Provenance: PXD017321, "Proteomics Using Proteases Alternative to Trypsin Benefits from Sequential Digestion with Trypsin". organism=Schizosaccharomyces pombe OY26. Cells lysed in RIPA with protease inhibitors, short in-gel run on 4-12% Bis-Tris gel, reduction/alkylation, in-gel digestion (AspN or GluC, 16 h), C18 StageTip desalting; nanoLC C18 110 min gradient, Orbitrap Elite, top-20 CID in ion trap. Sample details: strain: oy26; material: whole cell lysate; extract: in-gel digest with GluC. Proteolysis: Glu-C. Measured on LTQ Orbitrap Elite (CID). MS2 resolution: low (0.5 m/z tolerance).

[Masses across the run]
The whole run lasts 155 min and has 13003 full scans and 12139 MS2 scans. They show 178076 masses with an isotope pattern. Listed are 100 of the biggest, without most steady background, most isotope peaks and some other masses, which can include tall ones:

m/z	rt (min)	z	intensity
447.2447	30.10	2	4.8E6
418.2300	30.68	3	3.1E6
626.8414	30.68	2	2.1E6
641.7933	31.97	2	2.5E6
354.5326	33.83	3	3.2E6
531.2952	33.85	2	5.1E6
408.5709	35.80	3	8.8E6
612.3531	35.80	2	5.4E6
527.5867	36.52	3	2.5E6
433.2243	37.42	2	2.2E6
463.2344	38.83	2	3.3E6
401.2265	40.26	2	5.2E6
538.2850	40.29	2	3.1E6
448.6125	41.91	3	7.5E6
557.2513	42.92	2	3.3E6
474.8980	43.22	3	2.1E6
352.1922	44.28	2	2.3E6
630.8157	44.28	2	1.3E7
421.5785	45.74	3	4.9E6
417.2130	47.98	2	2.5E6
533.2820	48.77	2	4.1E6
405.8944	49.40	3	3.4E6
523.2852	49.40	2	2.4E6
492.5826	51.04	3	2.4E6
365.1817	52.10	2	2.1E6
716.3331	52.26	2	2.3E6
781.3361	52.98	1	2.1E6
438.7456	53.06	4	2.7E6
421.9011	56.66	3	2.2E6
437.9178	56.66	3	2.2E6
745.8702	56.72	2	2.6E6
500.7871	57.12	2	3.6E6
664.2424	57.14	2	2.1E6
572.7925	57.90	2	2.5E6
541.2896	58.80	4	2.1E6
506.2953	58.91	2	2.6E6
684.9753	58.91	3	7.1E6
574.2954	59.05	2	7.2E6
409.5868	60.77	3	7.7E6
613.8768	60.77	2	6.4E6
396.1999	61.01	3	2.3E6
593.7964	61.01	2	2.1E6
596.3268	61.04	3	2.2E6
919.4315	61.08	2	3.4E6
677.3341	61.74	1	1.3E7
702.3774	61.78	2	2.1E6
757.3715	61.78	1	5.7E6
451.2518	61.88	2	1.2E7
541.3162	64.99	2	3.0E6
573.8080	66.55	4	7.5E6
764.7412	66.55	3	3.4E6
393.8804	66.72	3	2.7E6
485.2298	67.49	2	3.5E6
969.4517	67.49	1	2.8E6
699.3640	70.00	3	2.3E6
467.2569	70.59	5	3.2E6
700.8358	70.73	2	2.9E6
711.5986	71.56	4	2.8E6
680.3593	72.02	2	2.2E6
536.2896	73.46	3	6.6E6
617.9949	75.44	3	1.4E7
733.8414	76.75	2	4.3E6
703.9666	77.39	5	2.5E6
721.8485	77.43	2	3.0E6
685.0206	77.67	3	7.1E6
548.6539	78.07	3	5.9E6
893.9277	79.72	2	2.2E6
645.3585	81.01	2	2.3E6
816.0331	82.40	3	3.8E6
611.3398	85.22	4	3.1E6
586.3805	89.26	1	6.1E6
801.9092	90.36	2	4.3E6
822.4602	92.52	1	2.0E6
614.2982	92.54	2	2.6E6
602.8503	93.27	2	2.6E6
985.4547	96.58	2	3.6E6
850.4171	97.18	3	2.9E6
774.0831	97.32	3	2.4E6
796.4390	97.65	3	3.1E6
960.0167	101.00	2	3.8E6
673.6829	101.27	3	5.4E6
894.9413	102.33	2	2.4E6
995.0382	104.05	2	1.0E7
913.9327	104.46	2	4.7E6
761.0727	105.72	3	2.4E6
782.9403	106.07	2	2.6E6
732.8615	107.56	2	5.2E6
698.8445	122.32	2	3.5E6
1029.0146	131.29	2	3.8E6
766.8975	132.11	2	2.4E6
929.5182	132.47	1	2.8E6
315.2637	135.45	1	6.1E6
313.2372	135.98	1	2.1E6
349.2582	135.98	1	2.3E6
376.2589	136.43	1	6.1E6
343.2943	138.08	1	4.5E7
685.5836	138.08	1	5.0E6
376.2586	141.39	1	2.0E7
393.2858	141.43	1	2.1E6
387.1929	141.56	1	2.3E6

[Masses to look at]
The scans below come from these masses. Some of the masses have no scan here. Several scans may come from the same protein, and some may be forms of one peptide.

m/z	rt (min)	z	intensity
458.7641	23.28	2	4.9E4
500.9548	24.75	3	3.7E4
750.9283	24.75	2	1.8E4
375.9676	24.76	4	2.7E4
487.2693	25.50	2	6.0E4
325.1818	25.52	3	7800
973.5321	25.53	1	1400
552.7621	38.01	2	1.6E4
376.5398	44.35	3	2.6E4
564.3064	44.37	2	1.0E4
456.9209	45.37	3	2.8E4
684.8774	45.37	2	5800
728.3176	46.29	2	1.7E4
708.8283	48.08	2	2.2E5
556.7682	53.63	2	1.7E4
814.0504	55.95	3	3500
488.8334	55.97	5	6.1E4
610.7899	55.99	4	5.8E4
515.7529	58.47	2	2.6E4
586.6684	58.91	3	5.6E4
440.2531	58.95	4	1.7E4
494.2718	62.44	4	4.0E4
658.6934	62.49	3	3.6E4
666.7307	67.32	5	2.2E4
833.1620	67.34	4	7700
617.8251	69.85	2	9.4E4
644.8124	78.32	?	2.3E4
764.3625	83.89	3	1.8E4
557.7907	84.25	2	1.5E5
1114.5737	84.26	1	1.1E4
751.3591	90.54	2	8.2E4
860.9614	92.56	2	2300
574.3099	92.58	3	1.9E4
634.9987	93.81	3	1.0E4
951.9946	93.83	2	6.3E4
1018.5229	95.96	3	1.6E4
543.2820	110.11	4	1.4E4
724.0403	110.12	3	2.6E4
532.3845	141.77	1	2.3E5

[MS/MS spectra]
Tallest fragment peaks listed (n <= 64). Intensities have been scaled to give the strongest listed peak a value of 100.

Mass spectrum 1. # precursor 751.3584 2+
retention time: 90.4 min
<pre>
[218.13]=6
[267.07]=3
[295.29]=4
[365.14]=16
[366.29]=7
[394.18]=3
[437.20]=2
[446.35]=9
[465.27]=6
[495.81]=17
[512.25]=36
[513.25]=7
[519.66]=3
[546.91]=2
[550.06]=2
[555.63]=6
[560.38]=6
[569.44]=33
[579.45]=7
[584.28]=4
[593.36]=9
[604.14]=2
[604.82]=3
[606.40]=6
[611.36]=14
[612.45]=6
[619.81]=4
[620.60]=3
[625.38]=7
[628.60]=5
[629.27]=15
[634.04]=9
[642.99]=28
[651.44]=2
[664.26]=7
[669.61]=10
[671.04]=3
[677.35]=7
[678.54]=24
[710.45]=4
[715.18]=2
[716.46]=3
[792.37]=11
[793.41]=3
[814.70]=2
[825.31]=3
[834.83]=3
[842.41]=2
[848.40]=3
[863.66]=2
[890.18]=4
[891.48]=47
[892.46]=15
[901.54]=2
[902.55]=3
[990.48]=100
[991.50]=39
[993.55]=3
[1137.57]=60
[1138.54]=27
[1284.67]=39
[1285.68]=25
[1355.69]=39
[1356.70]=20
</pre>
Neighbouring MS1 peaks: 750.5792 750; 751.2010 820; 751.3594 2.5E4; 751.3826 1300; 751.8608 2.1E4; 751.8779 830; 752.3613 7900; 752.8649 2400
Peak labels: y2+ = 218.13 | y3+ = 365.14 | y4+ = 512.25 | y5+ = 611.36 | y6+ = 710.45 | b6+ = 606.40 | b7+ = 677.35 | b8+ = 792.37 | b9+ = 891.48 | b9++ = 446.35 | b10+ = 990.48 | b10++ = 495.81 | b11+ = 1137.57 | b11++ = 569.44 | b12+ = 1284.67 | b12++ = 642.99 | b13+ = 1355.69 | b13++ = 678.54 | y5-H2O+ = 593.36 | b12-H2O++ = 634.04 | y4+ isotope = 513.25 | y5+ isotope = 612.45 | b8+ isotope = 793.41 | b9+ isotope = 892.46 | b10+ isotope = 991.50 | b11+ isotope = 1138.54 | b12+ isotope = 1285.68 | b13+ isotope = 1356.70
Leading candidate: RGSMSSADVVFFAQ
Posterior probability: 0.99
From: Zuotin (zuo1, Q9Y7I8)

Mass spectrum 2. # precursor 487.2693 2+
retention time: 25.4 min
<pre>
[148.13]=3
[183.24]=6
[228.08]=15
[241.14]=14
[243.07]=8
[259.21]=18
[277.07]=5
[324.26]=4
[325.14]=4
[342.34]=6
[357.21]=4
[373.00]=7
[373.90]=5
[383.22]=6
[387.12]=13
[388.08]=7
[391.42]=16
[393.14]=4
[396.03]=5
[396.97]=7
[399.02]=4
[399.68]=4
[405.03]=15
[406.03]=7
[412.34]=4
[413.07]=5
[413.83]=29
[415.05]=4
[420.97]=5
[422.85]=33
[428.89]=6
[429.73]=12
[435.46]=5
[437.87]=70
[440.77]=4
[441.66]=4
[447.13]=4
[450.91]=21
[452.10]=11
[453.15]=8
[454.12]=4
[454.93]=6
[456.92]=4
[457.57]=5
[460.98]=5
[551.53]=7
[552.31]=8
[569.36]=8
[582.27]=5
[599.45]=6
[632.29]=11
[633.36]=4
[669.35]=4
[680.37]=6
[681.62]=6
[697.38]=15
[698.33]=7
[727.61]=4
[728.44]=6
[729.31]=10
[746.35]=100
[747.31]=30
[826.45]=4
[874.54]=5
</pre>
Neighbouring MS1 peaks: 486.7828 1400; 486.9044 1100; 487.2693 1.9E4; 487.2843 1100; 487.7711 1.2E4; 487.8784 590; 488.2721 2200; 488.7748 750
Peak labels: y1+ = 148.13 | y2+ = 277.07 | y3+ = 405.03 | y5+ = 632.29 | y6+ = 746.35 | y7++ = 437.87 | b2+ = 228.08 | b5+ = 569.36 | b6+ = 697.38 | b7+ = 826.45 | b7++ = 413.83 | y3-H2O+ = 387.12 | y6-NH3+ = 729.31 | b3-H2O+ = 324.26 | b5-NH3+ = 552.31 | b6-NH3+ = 680.37 | y5+ isotope = 633.36 | b6+ isotope = 698.33 | y6+ isotope = 747.31
Leading candidate: VKNKVQEE
Posterior probability: 0.99
From: Zuotin (zuo1, Q9Y7I8)

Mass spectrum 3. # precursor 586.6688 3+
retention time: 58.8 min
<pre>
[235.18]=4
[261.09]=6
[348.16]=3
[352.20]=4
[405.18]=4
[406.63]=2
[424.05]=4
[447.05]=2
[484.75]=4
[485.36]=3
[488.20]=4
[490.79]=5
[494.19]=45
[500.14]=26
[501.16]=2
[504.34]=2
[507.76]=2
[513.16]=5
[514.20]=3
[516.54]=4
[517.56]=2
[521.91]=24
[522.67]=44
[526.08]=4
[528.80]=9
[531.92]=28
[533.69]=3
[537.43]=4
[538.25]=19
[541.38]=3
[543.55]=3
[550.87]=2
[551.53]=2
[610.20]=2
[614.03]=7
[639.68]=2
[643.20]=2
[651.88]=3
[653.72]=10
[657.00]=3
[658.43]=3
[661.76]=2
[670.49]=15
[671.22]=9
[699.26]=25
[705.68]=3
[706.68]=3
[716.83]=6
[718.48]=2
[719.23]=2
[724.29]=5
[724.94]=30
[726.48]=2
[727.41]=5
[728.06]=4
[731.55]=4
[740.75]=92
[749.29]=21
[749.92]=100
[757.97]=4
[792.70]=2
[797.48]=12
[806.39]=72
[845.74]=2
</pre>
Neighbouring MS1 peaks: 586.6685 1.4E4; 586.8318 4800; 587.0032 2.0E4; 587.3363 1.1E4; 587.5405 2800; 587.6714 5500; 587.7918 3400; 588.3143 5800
Peak labels: y2+ = 261.09 | b6+ = 718.48 | b9++ = 521.91 | b12++ = 670.49 | b13++ = 699.26 | b14++ = 749.92 | b14+++ = 500.14 | b15++ = 806.39 | b14-H2O++ or b14-NH3++ = 740.75
Leading candidate: ARFSKKQPVPSLGTIE
Posterior probability: 0.99
From: Zuotin (zuo1, Q9Y7I8)

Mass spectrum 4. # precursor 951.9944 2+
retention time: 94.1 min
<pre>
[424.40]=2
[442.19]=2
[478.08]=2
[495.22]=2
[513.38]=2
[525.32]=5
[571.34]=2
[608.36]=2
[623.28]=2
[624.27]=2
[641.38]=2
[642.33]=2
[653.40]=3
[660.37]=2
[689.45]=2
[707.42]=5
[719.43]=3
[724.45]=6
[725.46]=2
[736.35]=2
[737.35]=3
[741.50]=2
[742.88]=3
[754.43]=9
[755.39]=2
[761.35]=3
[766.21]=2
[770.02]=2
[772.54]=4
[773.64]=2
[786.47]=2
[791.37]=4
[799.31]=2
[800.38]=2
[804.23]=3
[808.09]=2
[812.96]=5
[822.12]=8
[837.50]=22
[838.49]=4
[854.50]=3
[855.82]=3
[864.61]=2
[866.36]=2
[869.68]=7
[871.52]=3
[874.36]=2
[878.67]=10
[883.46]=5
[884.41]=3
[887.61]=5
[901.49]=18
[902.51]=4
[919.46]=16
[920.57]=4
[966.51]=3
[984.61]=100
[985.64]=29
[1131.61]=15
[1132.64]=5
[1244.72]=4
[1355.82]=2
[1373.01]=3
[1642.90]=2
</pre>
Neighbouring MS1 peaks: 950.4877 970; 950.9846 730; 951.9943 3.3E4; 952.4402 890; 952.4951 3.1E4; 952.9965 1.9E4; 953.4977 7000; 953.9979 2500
Peak labels: y6+ = 689.45 | y8+ = 887.61 | y9+ = 984.61 | y10+ = 1131.61 | y11+ = 1244.72 | b9+ = 919.46 | b16+ = 1642.90 | b16++ = 822.12 | b17++ = 878.67 | y5-NH3+ = 571.34 | y9-H2O+ = 966.51 | b7-H2O+ = 641.38 | b7-NH3+ = 642.33 | b8-H2O+ = 754.43 | b9-H2O+ = 901.49 | b9+ isotope = 920.57 | y9+ isotope = 985.64 | y10+ isotope = 1132.64
Leading candidate: SAGDSIQLFPPTTKQAIE
Posterior probability: 0.99
From: Zuotin (zuo1, Q9Y7I8)

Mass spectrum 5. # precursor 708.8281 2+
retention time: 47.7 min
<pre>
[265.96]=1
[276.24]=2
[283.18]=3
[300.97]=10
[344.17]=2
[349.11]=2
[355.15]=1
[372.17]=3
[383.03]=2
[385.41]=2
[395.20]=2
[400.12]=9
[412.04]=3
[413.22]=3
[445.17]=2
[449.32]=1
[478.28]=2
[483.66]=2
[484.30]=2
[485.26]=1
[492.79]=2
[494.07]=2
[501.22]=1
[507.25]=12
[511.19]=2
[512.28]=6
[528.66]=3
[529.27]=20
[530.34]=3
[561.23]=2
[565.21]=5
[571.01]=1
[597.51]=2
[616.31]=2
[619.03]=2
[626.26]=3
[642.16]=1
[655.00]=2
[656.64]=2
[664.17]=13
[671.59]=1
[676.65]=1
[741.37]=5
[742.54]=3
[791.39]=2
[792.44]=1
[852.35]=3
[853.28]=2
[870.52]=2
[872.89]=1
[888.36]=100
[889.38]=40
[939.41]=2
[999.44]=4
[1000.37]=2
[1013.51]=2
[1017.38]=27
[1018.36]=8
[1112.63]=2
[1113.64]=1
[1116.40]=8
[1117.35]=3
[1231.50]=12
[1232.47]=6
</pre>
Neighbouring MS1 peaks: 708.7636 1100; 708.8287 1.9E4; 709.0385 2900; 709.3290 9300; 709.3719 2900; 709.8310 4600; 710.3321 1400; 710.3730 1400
Peak labels: y5+ = 565.21 | y8+ = 888.36 | y9+ = 1017.38 | y10+ = 1116.40 | y11+ = 1231.50 | b3+ = 300.97 | b4+ = 400.12 | b5+ = 529.27 | b6+ = 626.26 | b8+ = 852.35 | y9-H2O+ = 999.44 | b3-H2O+ = 283.18 | b5-H2O+ = 511.19 | b5-NH3+ = 512.28 | a4+ = 372.17 | b5+ isotope = 530.34 | b8+ isotope = 853.28 | y8+ isotope = 889.38 | y9+ isotope = 1018.36 | y10+ isotope = 1117.35 | y11+ isotope = 1232.47
Leading candidate: NADVEPPESTTKE
Posterior probability: 0.99
From: Zuotin (zuo1, Q9Y7I8)

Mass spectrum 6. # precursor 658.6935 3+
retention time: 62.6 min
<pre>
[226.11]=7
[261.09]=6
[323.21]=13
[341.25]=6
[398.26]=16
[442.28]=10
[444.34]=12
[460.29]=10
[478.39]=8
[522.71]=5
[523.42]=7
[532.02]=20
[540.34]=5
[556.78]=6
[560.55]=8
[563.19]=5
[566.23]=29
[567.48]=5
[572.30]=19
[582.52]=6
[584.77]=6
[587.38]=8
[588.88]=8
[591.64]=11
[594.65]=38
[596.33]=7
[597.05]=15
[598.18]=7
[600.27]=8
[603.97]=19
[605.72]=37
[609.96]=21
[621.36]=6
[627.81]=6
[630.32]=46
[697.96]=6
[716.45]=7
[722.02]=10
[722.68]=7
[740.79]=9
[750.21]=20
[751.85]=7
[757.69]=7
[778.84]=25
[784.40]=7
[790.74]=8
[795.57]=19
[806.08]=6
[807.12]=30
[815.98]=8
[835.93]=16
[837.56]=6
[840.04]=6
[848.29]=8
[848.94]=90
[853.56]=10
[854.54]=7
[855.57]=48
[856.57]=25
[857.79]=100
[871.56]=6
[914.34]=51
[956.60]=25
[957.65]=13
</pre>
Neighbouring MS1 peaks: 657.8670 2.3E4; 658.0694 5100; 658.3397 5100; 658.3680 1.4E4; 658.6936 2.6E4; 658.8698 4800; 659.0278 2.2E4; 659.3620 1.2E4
Compared with scan 3, the neutral mass is about 216.07 Da heavier. Moved by the same mass, divided by the ion's charge: that scan's b9++ to 630.32 (b11++ here), b12++ to 778.84 (b14++ here), b13++ to 807.12 (b15++ here), b14++ to 857.79 (b16++ here), b15++ to 914.34 (b17++ here).
Peak labels: y7+ = 716.45 | b4+ = 444.34 | b9++ = 532.02 | b11++ = 630.32 | b13++ = 722.02 | b14++ = 778.84 | b15++ = 807.12 | b16++ = 857.79 | b17++ = 914.34 | b17+++ = 609.96
Leading candidate: SEARFSKKQPVPSLGTIE
Posterior probability: 0.95
From: Zuotin (zuo1, Q9Y7I8)

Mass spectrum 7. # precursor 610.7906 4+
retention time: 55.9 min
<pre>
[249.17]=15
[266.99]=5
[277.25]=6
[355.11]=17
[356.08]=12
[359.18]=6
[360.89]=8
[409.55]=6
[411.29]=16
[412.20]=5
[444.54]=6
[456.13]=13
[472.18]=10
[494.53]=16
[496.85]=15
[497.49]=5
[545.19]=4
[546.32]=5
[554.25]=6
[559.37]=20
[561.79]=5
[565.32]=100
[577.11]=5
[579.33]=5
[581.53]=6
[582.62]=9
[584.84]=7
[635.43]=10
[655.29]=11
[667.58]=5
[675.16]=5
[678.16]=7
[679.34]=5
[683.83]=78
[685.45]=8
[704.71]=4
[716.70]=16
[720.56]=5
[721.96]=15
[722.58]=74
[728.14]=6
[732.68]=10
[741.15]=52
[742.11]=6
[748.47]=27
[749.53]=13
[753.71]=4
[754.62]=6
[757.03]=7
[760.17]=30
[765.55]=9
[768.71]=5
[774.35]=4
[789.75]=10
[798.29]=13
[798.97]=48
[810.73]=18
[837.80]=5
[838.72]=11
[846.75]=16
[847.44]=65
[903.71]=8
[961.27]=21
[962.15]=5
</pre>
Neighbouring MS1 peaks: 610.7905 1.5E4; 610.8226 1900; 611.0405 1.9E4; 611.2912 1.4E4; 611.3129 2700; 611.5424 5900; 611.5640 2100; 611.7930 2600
Peak labels: y4+ = 579.33 | y6++ = 411.29 | y10++ = 655.29 | y11+++ = 456.13 | y12++ = 741.15 | y12+++ = 494.53 | y13++ = 798.29 | y14++ = 846.75 | y14+++ = 565.32 | y15++ = 903.71 | y16++ = 961.27 | b2+ = 277.25 | b5+ = 635.43 | b6+ = 748.47 | b14++ = 810.73 | b18+++ = 722.58 | a2+ = 249.17 | y11++ or y17+++ = 683.83 | b6+ isotope = 749.53
Leading candidate: YLDKDIPDDGESRDNKRFQE
Posterior probability: 0.99
From: Zuotin (zuo1, Q9Y7I8)

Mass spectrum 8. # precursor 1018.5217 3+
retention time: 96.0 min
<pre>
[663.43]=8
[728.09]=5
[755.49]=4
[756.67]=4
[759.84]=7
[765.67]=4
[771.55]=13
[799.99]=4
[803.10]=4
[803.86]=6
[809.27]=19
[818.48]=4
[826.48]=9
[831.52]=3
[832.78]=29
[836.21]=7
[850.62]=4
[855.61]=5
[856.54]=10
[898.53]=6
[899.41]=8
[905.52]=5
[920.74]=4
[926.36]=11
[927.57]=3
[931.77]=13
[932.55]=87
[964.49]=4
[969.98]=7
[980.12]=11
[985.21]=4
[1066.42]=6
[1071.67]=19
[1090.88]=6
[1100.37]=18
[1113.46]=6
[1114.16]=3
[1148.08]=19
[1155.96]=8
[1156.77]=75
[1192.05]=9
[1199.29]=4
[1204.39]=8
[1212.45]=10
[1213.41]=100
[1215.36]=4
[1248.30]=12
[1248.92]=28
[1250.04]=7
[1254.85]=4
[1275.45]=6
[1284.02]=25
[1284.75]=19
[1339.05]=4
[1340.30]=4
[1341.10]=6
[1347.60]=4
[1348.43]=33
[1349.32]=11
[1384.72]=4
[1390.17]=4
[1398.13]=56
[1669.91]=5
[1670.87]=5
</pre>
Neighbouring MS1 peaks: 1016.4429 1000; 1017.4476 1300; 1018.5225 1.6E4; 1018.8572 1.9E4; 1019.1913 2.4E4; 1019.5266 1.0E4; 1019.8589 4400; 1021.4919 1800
Peak labels: y8+ = 856.54 | y13+ = 1384.72 | b6+ = 663.43 | b8+ = 905.52 | b15+ = 1669.91 | b22++ = 1212.45 | b23++ = 1248.30 | b23+++ = 832.78 | b24++ = 1284.02 | b25++ = 1347.60 | b26+++ = 931.77 | b15-H2O++ or b23-H2O+++ = 826.48 | b15+ isotope = 1670.87
Leading candidate: IAHDLINQYNADTTVKNNDGLIAAQVIE
Posterior probability: 0.90
From: Ankyrin repeat-containing protein P1E11.10 (SPCP1E11.10, Q9UU77)

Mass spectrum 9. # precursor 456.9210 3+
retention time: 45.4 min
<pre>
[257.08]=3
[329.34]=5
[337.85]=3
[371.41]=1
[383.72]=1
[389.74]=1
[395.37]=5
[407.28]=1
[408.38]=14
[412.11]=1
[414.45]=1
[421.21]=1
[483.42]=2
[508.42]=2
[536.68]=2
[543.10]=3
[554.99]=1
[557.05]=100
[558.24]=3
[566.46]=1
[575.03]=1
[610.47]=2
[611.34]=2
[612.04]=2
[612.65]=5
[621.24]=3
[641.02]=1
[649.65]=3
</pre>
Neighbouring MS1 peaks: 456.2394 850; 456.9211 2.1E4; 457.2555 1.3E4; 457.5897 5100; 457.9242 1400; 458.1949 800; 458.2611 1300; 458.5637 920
Peak labels: y6++ = 337.85 | y7++ = 395.37 | y9++ = 508.42 | y10++ = 557.05 | y12++ = 649.65 | b3+ = 257.08 | y11-H2O+++ or b12+++ = 408.38
Leading candidate: AGQPLLDQKAKAE
Posterior probability: 0.99
From: Ankyrin repeat-containing protein P1E11.10 (SPCP1E11.10, Q9UU77)

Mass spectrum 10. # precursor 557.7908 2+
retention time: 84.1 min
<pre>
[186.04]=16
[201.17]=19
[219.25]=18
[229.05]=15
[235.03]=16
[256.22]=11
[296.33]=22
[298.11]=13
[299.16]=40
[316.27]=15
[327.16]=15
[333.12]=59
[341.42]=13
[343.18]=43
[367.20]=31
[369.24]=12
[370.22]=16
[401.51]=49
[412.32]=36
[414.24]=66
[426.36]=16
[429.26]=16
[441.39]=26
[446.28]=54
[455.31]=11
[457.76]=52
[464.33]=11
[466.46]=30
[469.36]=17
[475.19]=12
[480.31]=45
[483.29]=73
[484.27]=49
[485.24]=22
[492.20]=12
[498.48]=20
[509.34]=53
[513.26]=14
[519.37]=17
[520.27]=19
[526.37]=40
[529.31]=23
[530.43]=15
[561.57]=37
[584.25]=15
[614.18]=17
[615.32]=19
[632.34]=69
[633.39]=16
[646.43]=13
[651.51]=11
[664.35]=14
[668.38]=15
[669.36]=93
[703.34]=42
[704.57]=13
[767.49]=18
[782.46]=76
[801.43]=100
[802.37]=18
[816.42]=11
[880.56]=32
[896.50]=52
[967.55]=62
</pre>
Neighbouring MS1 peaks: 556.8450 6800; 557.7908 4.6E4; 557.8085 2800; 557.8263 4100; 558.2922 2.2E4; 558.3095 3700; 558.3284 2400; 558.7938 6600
Peak labels: y2+ = 219.25 | y3+ = 333.12 | y4+ = 446.28 | y6+ = 632.34 | y7+ = 703.34 | y8+ = 816.42 | b3+ = 299.16 | b4+ = 412.32 | b5+ = 483.29 | b7+ = 669.36 | b8+ = 782.46 | b9+ = 896.50 | b10+ = 967.55 | y4-NH3+ = 429.26 | y6-NH3+ = 615.32 | a5+ = 455.31 | y6+ isotope = 633.39
Leading candidate: LGQLAADINAE
Posterior probability: 0.99
From: Zuotin (zuo1, Q9Y7I8)

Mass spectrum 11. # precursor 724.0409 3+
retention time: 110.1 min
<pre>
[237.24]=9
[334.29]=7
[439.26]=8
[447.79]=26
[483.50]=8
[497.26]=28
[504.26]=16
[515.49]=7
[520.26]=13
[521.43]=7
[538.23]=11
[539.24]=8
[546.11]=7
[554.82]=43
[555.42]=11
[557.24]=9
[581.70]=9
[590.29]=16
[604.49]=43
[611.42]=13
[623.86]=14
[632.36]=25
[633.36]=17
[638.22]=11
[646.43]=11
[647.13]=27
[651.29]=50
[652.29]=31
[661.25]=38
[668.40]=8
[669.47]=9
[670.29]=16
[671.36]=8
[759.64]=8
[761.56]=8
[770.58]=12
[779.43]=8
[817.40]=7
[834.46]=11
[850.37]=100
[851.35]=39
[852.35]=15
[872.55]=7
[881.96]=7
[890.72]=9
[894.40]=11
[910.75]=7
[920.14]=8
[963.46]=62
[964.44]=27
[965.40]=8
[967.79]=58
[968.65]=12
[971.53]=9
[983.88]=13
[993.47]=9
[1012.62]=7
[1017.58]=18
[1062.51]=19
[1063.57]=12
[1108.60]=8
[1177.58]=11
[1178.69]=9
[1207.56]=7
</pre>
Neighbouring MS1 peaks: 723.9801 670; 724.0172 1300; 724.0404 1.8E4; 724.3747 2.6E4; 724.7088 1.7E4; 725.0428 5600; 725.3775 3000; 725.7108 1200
Peak labels: y5+ = 504.26 | y6+ = 632.36 | y8+ = 850.37 | y9+ = 963.46 | y10+ = 1062.51 | y11+ = 1177.58 | y15++ = 817.40 | y18++ = 967.79 | b2+ = 237.24 | b4+ = 439.26 | b5+ = 538.23 | b6+ = 651.29 | b7+ = 779.43 | b8+ = 894.40 | b8++ = 447.79 | b9+ = 993.47 | b9++ = 497.26 | b10+ = 1108.60 | b10++ = 554.82 | b11+ = 1207.56 | b11++ = 604.49 | b12++ = 661.25 | b16++ = 890.72 | b18++ = 983.88 | b5-H2O+ = 520.26 | y8+ isotope = 851.35 | y9+ isotope = 964.44 | y10+ isotope = 1063.57 | y11+ isotope = 1178.69
Leading candidate: HVDSVLKDVDVIMSKLGEGE
Posterior probability: 0.99
From: Zuotin (zuo1, Q9Y7I8)

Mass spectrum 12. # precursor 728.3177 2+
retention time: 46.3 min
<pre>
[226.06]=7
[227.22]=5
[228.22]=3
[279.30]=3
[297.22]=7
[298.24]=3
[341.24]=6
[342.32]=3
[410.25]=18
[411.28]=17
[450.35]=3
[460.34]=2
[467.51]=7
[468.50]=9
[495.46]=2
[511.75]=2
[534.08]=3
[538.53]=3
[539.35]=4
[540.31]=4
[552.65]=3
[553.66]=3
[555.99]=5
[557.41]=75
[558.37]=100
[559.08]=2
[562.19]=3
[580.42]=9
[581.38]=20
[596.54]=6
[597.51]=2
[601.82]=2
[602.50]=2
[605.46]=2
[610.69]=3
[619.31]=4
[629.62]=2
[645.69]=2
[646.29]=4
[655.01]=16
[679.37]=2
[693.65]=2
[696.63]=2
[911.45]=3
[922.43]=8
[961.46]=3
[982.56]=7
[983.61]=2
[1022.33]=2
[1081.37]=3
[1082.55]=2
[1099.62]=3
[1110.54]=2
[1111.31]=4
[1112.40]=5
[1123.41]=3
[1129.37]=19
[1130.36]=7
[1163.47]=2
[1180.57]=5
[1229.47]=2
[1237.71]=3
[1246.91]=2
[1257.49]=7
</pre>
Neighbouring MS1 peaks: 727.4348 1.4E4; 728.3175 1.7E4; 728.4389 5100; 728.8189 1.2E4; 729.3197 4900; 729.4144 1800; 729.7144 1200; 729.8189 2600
Peak labels: none
Leading candidate: no peptide assigned

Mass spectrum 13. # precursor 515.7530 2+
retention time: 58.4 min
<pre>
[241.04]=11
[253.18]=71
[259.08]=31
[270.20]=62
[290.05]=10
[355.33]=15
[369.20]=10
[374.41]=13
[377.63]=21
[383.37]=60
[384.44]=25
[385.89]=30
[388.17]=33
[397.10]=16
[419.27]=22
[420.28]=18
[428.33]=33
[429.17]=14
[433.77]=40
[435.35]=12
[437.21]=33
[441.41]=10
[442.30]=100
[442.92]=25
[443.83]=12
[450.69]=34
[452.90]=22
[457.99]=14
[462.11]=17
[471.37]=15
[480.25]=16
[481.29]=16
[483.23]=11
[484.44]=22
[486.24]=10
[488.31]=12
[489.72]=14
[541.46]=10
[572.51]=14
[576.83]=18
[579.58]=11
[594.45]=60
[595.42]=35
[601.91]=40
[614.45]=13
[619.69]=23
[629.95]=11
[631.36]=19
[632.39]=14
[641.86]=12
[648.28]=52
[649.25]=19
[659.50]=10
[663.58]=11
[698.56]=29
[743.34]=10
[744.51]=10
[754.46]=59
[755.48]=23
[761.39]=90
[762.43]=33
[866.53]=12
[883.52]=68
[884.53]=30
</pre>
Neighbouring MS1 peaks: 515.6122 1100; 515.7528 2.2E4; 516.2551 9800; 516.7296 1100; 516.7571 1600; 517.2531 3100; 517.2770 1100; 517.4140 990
Peak labels: y3+ = 437.21 | y5+ = 648.28 | y6+ = 761.39 | b2+ = 270.20 | b3+ = 383.37 | b5+ = 594.45 | b6+ = 754.46 | b7+ = 883.52 | b7++ = 442.30 | y6-H2O+ = 743.34 | b7-NH3+ = 866.53 | a3+ = 355.33 | y5+ isotope = 649.25 | b6+ isotope = 755.48 | y6+ isotope = 762.43 | b7+ isotope = 884.53
Leading candidate: LRLPNC(+57.02)EE
Posterior probability: 0.99
From: Uncharacterized J domain-containing protein C17A3.05c (pi041, O13633)

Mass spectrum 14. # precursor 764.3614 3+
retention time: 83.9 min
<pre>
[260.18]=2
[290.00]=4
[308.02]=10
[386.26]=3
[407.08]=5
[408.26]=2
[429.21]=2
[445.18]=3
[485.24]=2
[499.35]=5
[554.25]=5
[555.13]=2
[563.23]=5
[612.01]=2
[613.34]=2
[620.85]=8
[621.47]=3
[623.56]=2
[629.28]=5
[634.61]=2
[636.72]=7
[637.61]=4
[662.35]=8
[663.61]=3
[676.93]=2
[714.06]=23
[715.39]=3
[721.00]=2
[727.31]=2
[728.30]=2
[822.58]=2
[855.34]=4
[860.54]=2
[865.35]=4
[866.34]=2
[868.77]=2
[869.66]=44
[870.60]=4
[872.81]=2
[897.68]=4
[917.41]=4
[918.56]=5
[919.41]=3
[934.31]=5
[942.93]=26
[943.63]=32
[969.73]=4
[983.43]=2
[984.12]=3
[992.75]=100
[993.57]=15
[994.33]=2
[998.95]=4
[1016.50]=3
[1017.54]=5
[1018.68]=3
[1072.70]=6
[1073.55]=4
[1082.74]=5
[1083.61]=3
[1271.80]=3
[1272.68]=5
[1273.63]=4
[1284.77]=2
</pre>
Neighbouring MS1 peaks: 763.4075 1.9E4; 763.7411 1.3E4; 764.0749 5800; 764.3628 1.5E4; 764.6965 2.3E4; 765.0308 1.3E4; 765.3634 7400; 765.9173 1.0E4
Peak labels: y2+ = 308.02 | y3+ = 407.08 | y4+ = 554.25 | b4+ = 386.26 | b6+ = 613.34 | b10++ = 563.23 | b11++ = 620.85 | b13++ = 714.06 | b16++ = 869.66 | b17++ = 942.93 | b18++ = 992.75 | b19++ = 1072.70 | y3+ isotope = 408.26 | y4+ isotope = 555.13
Leading candidate: RGGDINIRDQDGETPLFVC(+57.02)E
Posterior probability: 0.99
From: Ankyrin repeat-containing protein P1E11.10 (SPCP1E11.10, Q9UU77)

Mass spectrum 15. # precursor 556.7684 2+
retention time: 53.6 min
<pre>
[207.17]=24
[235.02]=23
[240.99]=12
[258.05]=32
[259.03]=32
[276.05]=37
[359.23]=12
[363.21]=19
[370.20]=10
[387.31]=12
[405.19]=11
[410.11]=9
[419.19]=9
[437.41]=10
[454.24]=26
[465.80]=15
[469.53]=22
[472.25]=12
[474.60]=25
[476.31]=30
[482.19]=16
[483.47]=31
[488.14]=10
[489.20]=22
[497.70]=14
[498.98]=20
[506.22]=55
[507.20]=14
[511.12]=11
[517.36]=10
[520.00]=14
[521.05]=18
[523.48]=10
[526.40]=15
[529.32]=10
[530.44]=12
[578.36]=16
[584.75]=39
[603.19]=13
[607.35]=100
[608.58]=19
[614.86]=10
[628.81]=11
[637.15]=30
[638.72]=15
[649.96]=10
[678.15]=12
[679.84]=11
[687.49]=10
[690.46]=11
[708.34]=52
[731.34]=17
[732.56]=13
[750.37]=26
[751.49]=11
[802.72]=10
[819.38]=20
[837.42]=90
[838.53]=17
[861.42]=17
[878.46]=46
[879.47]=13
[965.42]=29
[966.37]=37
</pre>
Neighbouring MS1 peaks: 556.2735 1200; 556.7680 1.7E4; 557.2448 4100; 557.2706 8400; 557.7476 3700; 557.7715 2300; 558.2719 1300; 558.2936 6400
Peak labels: y2+ = 276.05 | y3+ = 405.19 | y4+ = 506.22 | y5+ = 637.15 | y6+ = 750.37 | y7+ = 878.46 | b2+ = 235.02 | b3+ = 363.21 | b4+ = 476.31 | b5+ = 607.35 | b6+ = 708.34 | b7+ = 837.42 | b8+ = 965.42 | b8++ = 483.47 | y4-NH3+ = 489.20 | y7-NH3+ = 861.42 | b6-H2O+ = 690.46 | b7-H2O+ = 819.38 | a2+ = 207.17 | y4+ isotope = 507.20 | y6+ isotope = 751.49 | b7+ isotope = 838.53 | y7+ isotope = 879.47
Leading candidate: YAKLMTEQE
Posterior probability: 0.99
From: Ankyrin repeat-containing protein P1E11.10 (SPCP1E11.10, Q9UU77)

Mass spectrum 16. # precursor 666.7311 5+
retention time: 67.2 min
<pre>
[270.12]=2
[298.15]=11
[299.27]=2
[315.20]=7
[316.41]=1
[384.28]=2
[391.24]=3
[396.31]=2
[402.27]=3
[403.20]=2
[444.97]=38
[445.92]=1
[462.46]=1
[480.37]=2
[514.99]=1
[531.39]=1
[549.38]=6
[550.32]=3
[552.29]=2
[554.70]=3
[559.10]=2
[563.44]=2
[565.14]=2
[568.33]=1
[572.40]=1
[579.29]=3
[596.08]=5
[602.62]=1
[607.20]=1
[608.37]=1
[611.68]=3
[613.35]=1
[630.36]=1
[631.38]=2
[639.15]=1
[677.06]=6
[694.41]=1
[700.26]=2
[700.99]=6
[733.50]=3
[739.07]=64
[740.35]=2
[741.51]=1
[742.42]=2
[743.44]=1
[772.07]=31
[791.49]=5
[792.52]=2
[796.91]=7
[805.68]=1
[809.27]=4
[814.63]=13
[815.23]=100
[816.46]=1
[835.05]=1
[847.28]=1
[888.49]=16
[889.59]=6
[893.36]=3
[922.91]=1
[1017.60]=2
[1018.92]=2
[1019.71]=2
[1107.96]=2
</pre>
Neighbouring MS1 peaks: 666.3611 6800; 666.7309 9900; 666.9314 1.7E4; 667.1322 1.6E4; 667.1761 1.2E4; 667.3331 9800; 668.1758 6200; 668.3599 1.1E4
Peak labels: y5+ = 565.14 | y7+ = 791.49 | y7++ = 396.31 | y8+ = 888.49 | y8++ = 444.97 | b7++ = 391.24 | b19+++ = 739.07 | b20+++ = 772.07 | b21+++ = 815.23 | y7+ isotope = 792.52 | y8+ isotope = 889.59
Leading candidate: ILSDPVRRRQFDSVDENADVEPPESTTKE
Posterior probability: 0.99
From: Zuotin (zuo1, Q9Y7I8)

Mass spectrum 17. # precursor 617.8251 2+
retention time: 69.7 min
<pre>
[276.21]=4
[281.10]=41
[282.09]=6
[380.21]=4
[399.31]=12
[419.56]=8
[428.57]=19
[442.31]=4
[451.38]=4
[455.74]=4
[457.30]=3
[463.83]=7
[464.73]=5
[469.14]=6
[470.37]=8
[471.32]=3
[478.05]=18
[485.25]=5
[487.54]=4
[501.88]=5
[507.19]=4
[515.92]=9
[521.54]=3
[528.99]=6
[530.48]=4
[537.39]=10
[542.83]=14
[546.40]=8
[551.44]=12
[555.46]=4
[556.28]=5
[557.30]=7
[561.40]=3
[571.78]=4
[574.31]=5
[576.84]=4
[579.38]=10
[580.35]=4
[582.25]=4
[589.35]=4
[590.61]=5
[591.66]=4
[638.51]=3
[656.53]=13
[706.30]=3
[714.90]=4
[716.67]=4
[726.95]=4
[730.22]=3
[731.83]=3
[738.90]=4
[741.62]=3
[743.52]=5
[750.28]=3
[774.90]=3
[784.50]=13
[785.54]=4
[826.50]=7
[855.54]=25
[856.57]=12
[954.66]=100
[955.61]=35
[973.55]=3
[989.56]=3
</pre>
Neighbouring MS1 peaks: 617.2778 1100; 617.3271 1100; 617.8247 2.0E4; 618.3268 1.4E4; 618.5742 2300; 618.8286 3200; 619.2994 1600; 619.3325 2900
Peak labels: y2+ = 281.10 | y3+ = 380.21 | y4+ = 451.38 | y5+ = 579.38 | b5+ = 399.31 | b6+ = 470.37 | b7+ = 557.30 | b8+ = 656.53 | b9+ = 784.50 | b10+ = 855.54 | b10++ = 428.57 | b11+ = 954.66 | b11++ = 478.05 | b12++ = 551.44 | y5-H2O+ = 561.40 | b8-H2O+ = 638.51 | a6+ = 442.31 | b6+ isotope = 471.32 | y5+ isotope = 580.35 | b9+ isotope = 785.54 | b10+ isotope = 856.57 | b11+ isotope = 955.61
Leading candidate: KAAGAASVQAVFD
Posterior probability: 0.99
From: Zuotin (zuo1, Q9Y7I8)

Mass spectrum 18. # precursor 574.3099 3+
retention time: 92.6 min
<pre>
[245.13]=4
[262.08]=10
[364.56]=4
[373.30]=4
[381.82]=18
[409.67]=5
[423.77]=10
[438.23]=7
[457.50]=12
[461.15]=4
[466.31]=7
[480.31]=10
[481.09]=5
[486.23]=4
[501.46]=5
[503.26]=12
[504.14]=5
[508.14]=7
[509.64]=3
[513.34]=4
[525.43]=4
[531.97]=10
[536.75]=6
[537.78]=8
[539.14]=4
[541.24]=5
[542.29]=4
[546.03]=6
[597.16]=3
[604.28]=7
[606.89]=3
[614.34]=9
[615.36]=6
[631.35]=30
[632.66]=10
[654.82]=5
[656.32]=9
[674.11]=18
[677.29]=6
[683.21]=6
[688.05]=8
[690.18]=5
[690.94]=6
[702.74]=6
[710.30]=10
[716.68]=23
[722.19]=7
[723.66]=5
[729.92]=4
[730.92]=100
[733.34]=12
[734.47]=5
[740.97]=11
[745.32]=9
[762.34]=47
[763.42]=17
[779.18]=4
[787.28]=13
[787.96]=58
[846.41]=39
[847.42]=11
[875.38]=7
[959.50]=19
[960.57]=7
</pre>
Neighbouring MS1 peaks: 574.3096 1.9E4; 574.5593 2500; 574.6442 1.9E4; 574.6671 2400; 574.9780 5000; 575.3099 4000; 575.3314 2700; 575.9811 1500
Peak labels: y2+ = 262.08 | y4+ = 503.26 | y5+ = 631.35 | y6+ = 762.34 | y6++ = 381.82 | y7+ = 875.38 | y7++ = 438.23 | b7+ = 733.34 | b8+ = 846.41 | b8++ = 423.77 | b9+ = 959.50 | b9++ = 480.31 | b12++ = 674.11 | b14++ = 787.28 | y5-NH3+ = 614.34 | y6-NH3+ = 745.32 | b5-H2O+ = 513.34 | y4+ isotope = 504.14 | b7+ isotope = 734.47 | y6+ isotope = 763.42 | b8+ isotope = 847.42 | b9+ isotope = 960.57
Leading candidate: KTTSLSDLIMQKINE
Posterior probability: 0.99
From: Uncharacterized protein C13G1.09 (SPBC13G1.09, O60071)

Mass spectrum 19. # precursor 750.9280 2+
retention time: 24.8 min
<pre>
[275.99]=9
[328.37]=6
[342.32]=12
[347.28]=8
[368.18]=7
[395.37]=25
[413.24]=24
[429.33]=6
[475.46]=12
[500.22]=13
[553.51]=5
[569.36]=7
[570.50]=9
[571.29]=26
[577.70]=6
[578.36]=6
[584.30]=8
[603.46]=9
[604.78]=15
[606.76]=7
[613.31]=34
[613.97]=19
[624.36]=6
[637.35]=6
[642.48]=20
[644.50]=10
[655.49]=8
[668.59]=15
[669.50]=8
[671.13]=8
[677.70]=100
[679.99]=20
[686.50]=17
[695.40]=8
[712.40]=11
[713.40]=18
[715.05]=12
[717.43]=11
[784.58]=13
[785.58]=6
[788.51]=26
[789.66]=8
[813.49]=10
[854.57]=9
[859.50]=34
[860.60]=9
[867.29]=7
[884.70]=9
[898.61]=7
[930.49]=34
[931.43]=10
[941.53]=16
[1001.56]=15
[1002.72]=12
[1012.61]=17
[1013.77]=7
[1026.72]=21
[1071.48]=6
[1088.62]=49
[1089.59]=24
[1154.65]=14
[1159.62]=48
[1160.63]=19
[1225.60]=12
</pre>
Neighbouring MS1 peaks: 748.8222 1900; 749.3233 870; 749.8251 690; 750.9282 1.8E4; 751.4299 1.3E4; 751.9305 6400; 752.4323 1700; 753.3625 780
Peak labels: y3+ = 347.28 | y5+ = 603.46 | y6+ = 717.43 | y7+ = 788.51 | y8+ = 859.50 | y9+ = 930.49 | y10+ = 1001.56 | y11+ = 1088.62 | y12+ = 1159.62 | y13++ = 644.50 | y14++ = 679.99 | b4+ = 342.32 | b5+ = 413.24 | b6+ = 500.22 | b7+ = 571.29 | b8+ = 642.48 | b9+ = 713.40 | b11+ = 898.61 | b13+ = 1154.65 | b14+ = 1225.60 | b14++ = 613.31 | b15++ = 677.70 | y11-NH3+ = 1071.48 | b8-H2O+ = 624.36 | b9-H2O+ = 695.40 | y7+ isotope = 789.66 | y8+ isotope = 860.60 | y9+ isotope = 931.43 | y10+ isotope = 1002.72 | y11+ isotope = 1089.59 | y12+ isotope = 1160.63
Leading candidate: AAAKASAAAANKKAKE
Posterior probability: 0.99
From: Zuotin (zuo1, Q9Y7I8)

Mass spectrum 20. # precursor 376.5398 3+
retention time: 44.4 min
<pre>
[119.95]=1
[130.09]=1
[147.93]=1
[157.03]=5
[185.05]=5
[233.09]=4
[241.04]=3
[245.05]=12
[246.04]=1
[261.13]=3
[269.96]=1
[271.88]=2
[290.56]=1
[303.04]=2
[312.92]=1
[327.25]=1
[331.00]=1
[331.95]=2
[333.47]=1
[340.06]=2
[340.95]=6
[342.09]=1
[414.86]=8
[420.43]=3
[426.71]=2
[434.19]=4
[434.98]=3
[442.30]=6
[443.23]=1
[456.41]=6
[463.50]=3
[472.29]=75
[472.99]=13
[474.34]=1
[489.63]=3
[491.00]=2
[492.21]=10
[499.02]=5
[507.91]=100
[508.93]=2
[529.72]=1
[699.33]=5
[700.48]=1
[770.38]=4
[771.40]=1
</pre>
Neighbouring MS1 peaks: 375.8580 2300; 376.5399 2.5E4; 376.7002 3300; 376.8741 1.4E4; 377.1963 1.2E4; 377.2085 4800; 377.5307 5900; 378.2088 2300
Peak labels: y2+ = 245.05 | y7++ = 414.86 | y8++ = 472.29 | y9++ = 507.91 | b2+ = 185.05 | b8++ = 442.30 | b9++ = 491.00 | a2+ = 157.03
Leading candidate: LADLARKDPE
Posterior probability: 0.99
From: Actin-related protein 2/3 complex subunit 2 (arc2, O14241)

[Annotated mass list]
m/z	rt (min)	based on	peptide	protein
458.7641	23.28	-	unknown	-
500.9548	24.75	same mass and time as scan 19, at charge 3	AAAKASAAAANKKAKE	zuo1
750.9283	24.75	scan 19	AAAKASAAAANKKAKE	zuo1
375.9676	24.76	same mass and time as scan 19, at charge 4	AAAKASAAAANKKAKE	zuo1
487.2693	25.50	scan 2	VKNKVQEE	zuo1
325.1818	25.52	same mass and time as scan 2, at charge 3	VKNKVQEE	zuo1
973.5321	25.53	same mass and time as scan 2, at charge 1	VKNKVQEE	zuo1
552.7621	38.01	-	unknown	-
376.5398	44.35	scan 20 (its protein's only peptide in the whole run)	LADLARKDPE	arc2 (rests on one peptide)
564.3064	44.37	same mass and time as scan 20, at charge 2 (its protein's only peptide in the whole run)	LADLARKDPE	arc2 (rests on one peptide)
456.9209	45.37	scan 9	AGQPLLDQKAKAE	SPCP1E11.10
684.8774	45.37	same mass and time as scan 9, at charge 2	AGQPLLDQKAKAE	SPCP1E11.10
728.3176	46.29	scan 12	unknown	-
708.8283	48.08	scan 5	NADVEPPESTTKE	zuo1
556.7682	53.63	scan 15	YAKLMTEQE	SPCP1E11.10
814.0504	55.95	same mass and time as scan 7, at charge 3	YLDKDIPDDGESRDNKRFQE	zuo1
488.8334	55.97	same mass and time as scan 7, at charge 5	YLDKDIPDDGESRDNKRFQE	zuo1
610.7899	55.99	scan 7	YLDKDIPDDGESRDNKRFQE	zuo1
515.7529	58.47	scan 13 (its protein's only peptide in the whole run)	LRLPNC(+57.02)EE	pi041 (rests on one peptide)
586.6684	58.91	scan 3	ARFSKKQPVPSLGTIE	zuo1
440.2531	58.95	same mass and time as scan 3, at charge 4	ARFSKKQPVPSLGTIE	zuo1
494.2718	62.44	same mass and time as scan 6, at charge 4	SEARFSKKQPVPSLGTIE	zuo1
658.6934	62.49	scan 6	SEARFSKKQPVPSLGTIE	zuo1
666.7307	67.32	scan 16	ILSDPVRRRQFDSVDENADVEPPESTTKE	zuo1
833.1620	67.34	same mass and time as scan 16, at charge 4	ILSDPVRRRQFDSVDENADVEPPESTTKE	zuo1
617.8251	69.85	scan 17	KAAGAASVQAVFD	zuo1
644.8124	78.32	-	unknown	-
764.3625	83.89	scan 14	RGGDINIRDQDGETPLFVC(+57.02)E	SPCP1E11.10
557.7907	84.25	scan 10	LGQLAADINAE	zuo1
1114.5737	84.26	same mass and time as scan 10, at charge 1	LGQLAADINAE	zuo1
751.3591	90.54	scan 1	RGSMSSADVVFFAQ	zuo1
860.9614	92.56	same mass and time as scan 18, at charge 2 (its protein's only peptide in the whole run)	KTTSLSDLIMQKINE	SPBC13G1.09 (rests on one peptide)
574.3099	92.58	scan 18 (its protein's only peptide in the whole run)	KTTSLSDLIMQKINE	SPBC13G1.09 (rests on one peptide)
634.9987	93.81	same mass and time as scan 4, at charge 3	SAGDSIQLFPPTTKQAIE	zuo1
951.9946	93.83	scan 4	SAGDSIQLFPPTTKQAIE	zuo1
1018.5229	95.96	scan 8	IAHDLINQYNADTTVKNNDGLIAAQVIE	SPCP1E11.10
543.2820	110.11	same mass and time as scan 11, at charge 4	HVDSVLKDVDVIMSKLGEGE	zuo1
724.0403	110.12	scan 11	HVDSVLKDVDVIMSKLGEGE	zuo1
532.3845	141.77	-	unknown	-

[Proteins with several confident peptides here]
- Scans 1, 2, 3, 4, 5, 6, 7, 10, 11, 16, 17 and 19: 12 peptides of Zuotin (zuo1, Q9Y7I8). These scans cover residues 2-19, 64-71, 153-181, 193-210, 234-253, 329-344, 377-420 and 429-442 of its 442 residues.
- Scans 8, 9, 14 and 15: 4 peptides of Ankyrin repeat-containing protein P1E11.10 (SPCP1E11.10, Q9UU77). These scans cover residues 59-78, 82-109, 143-151 and 156-168 of its 207 residues.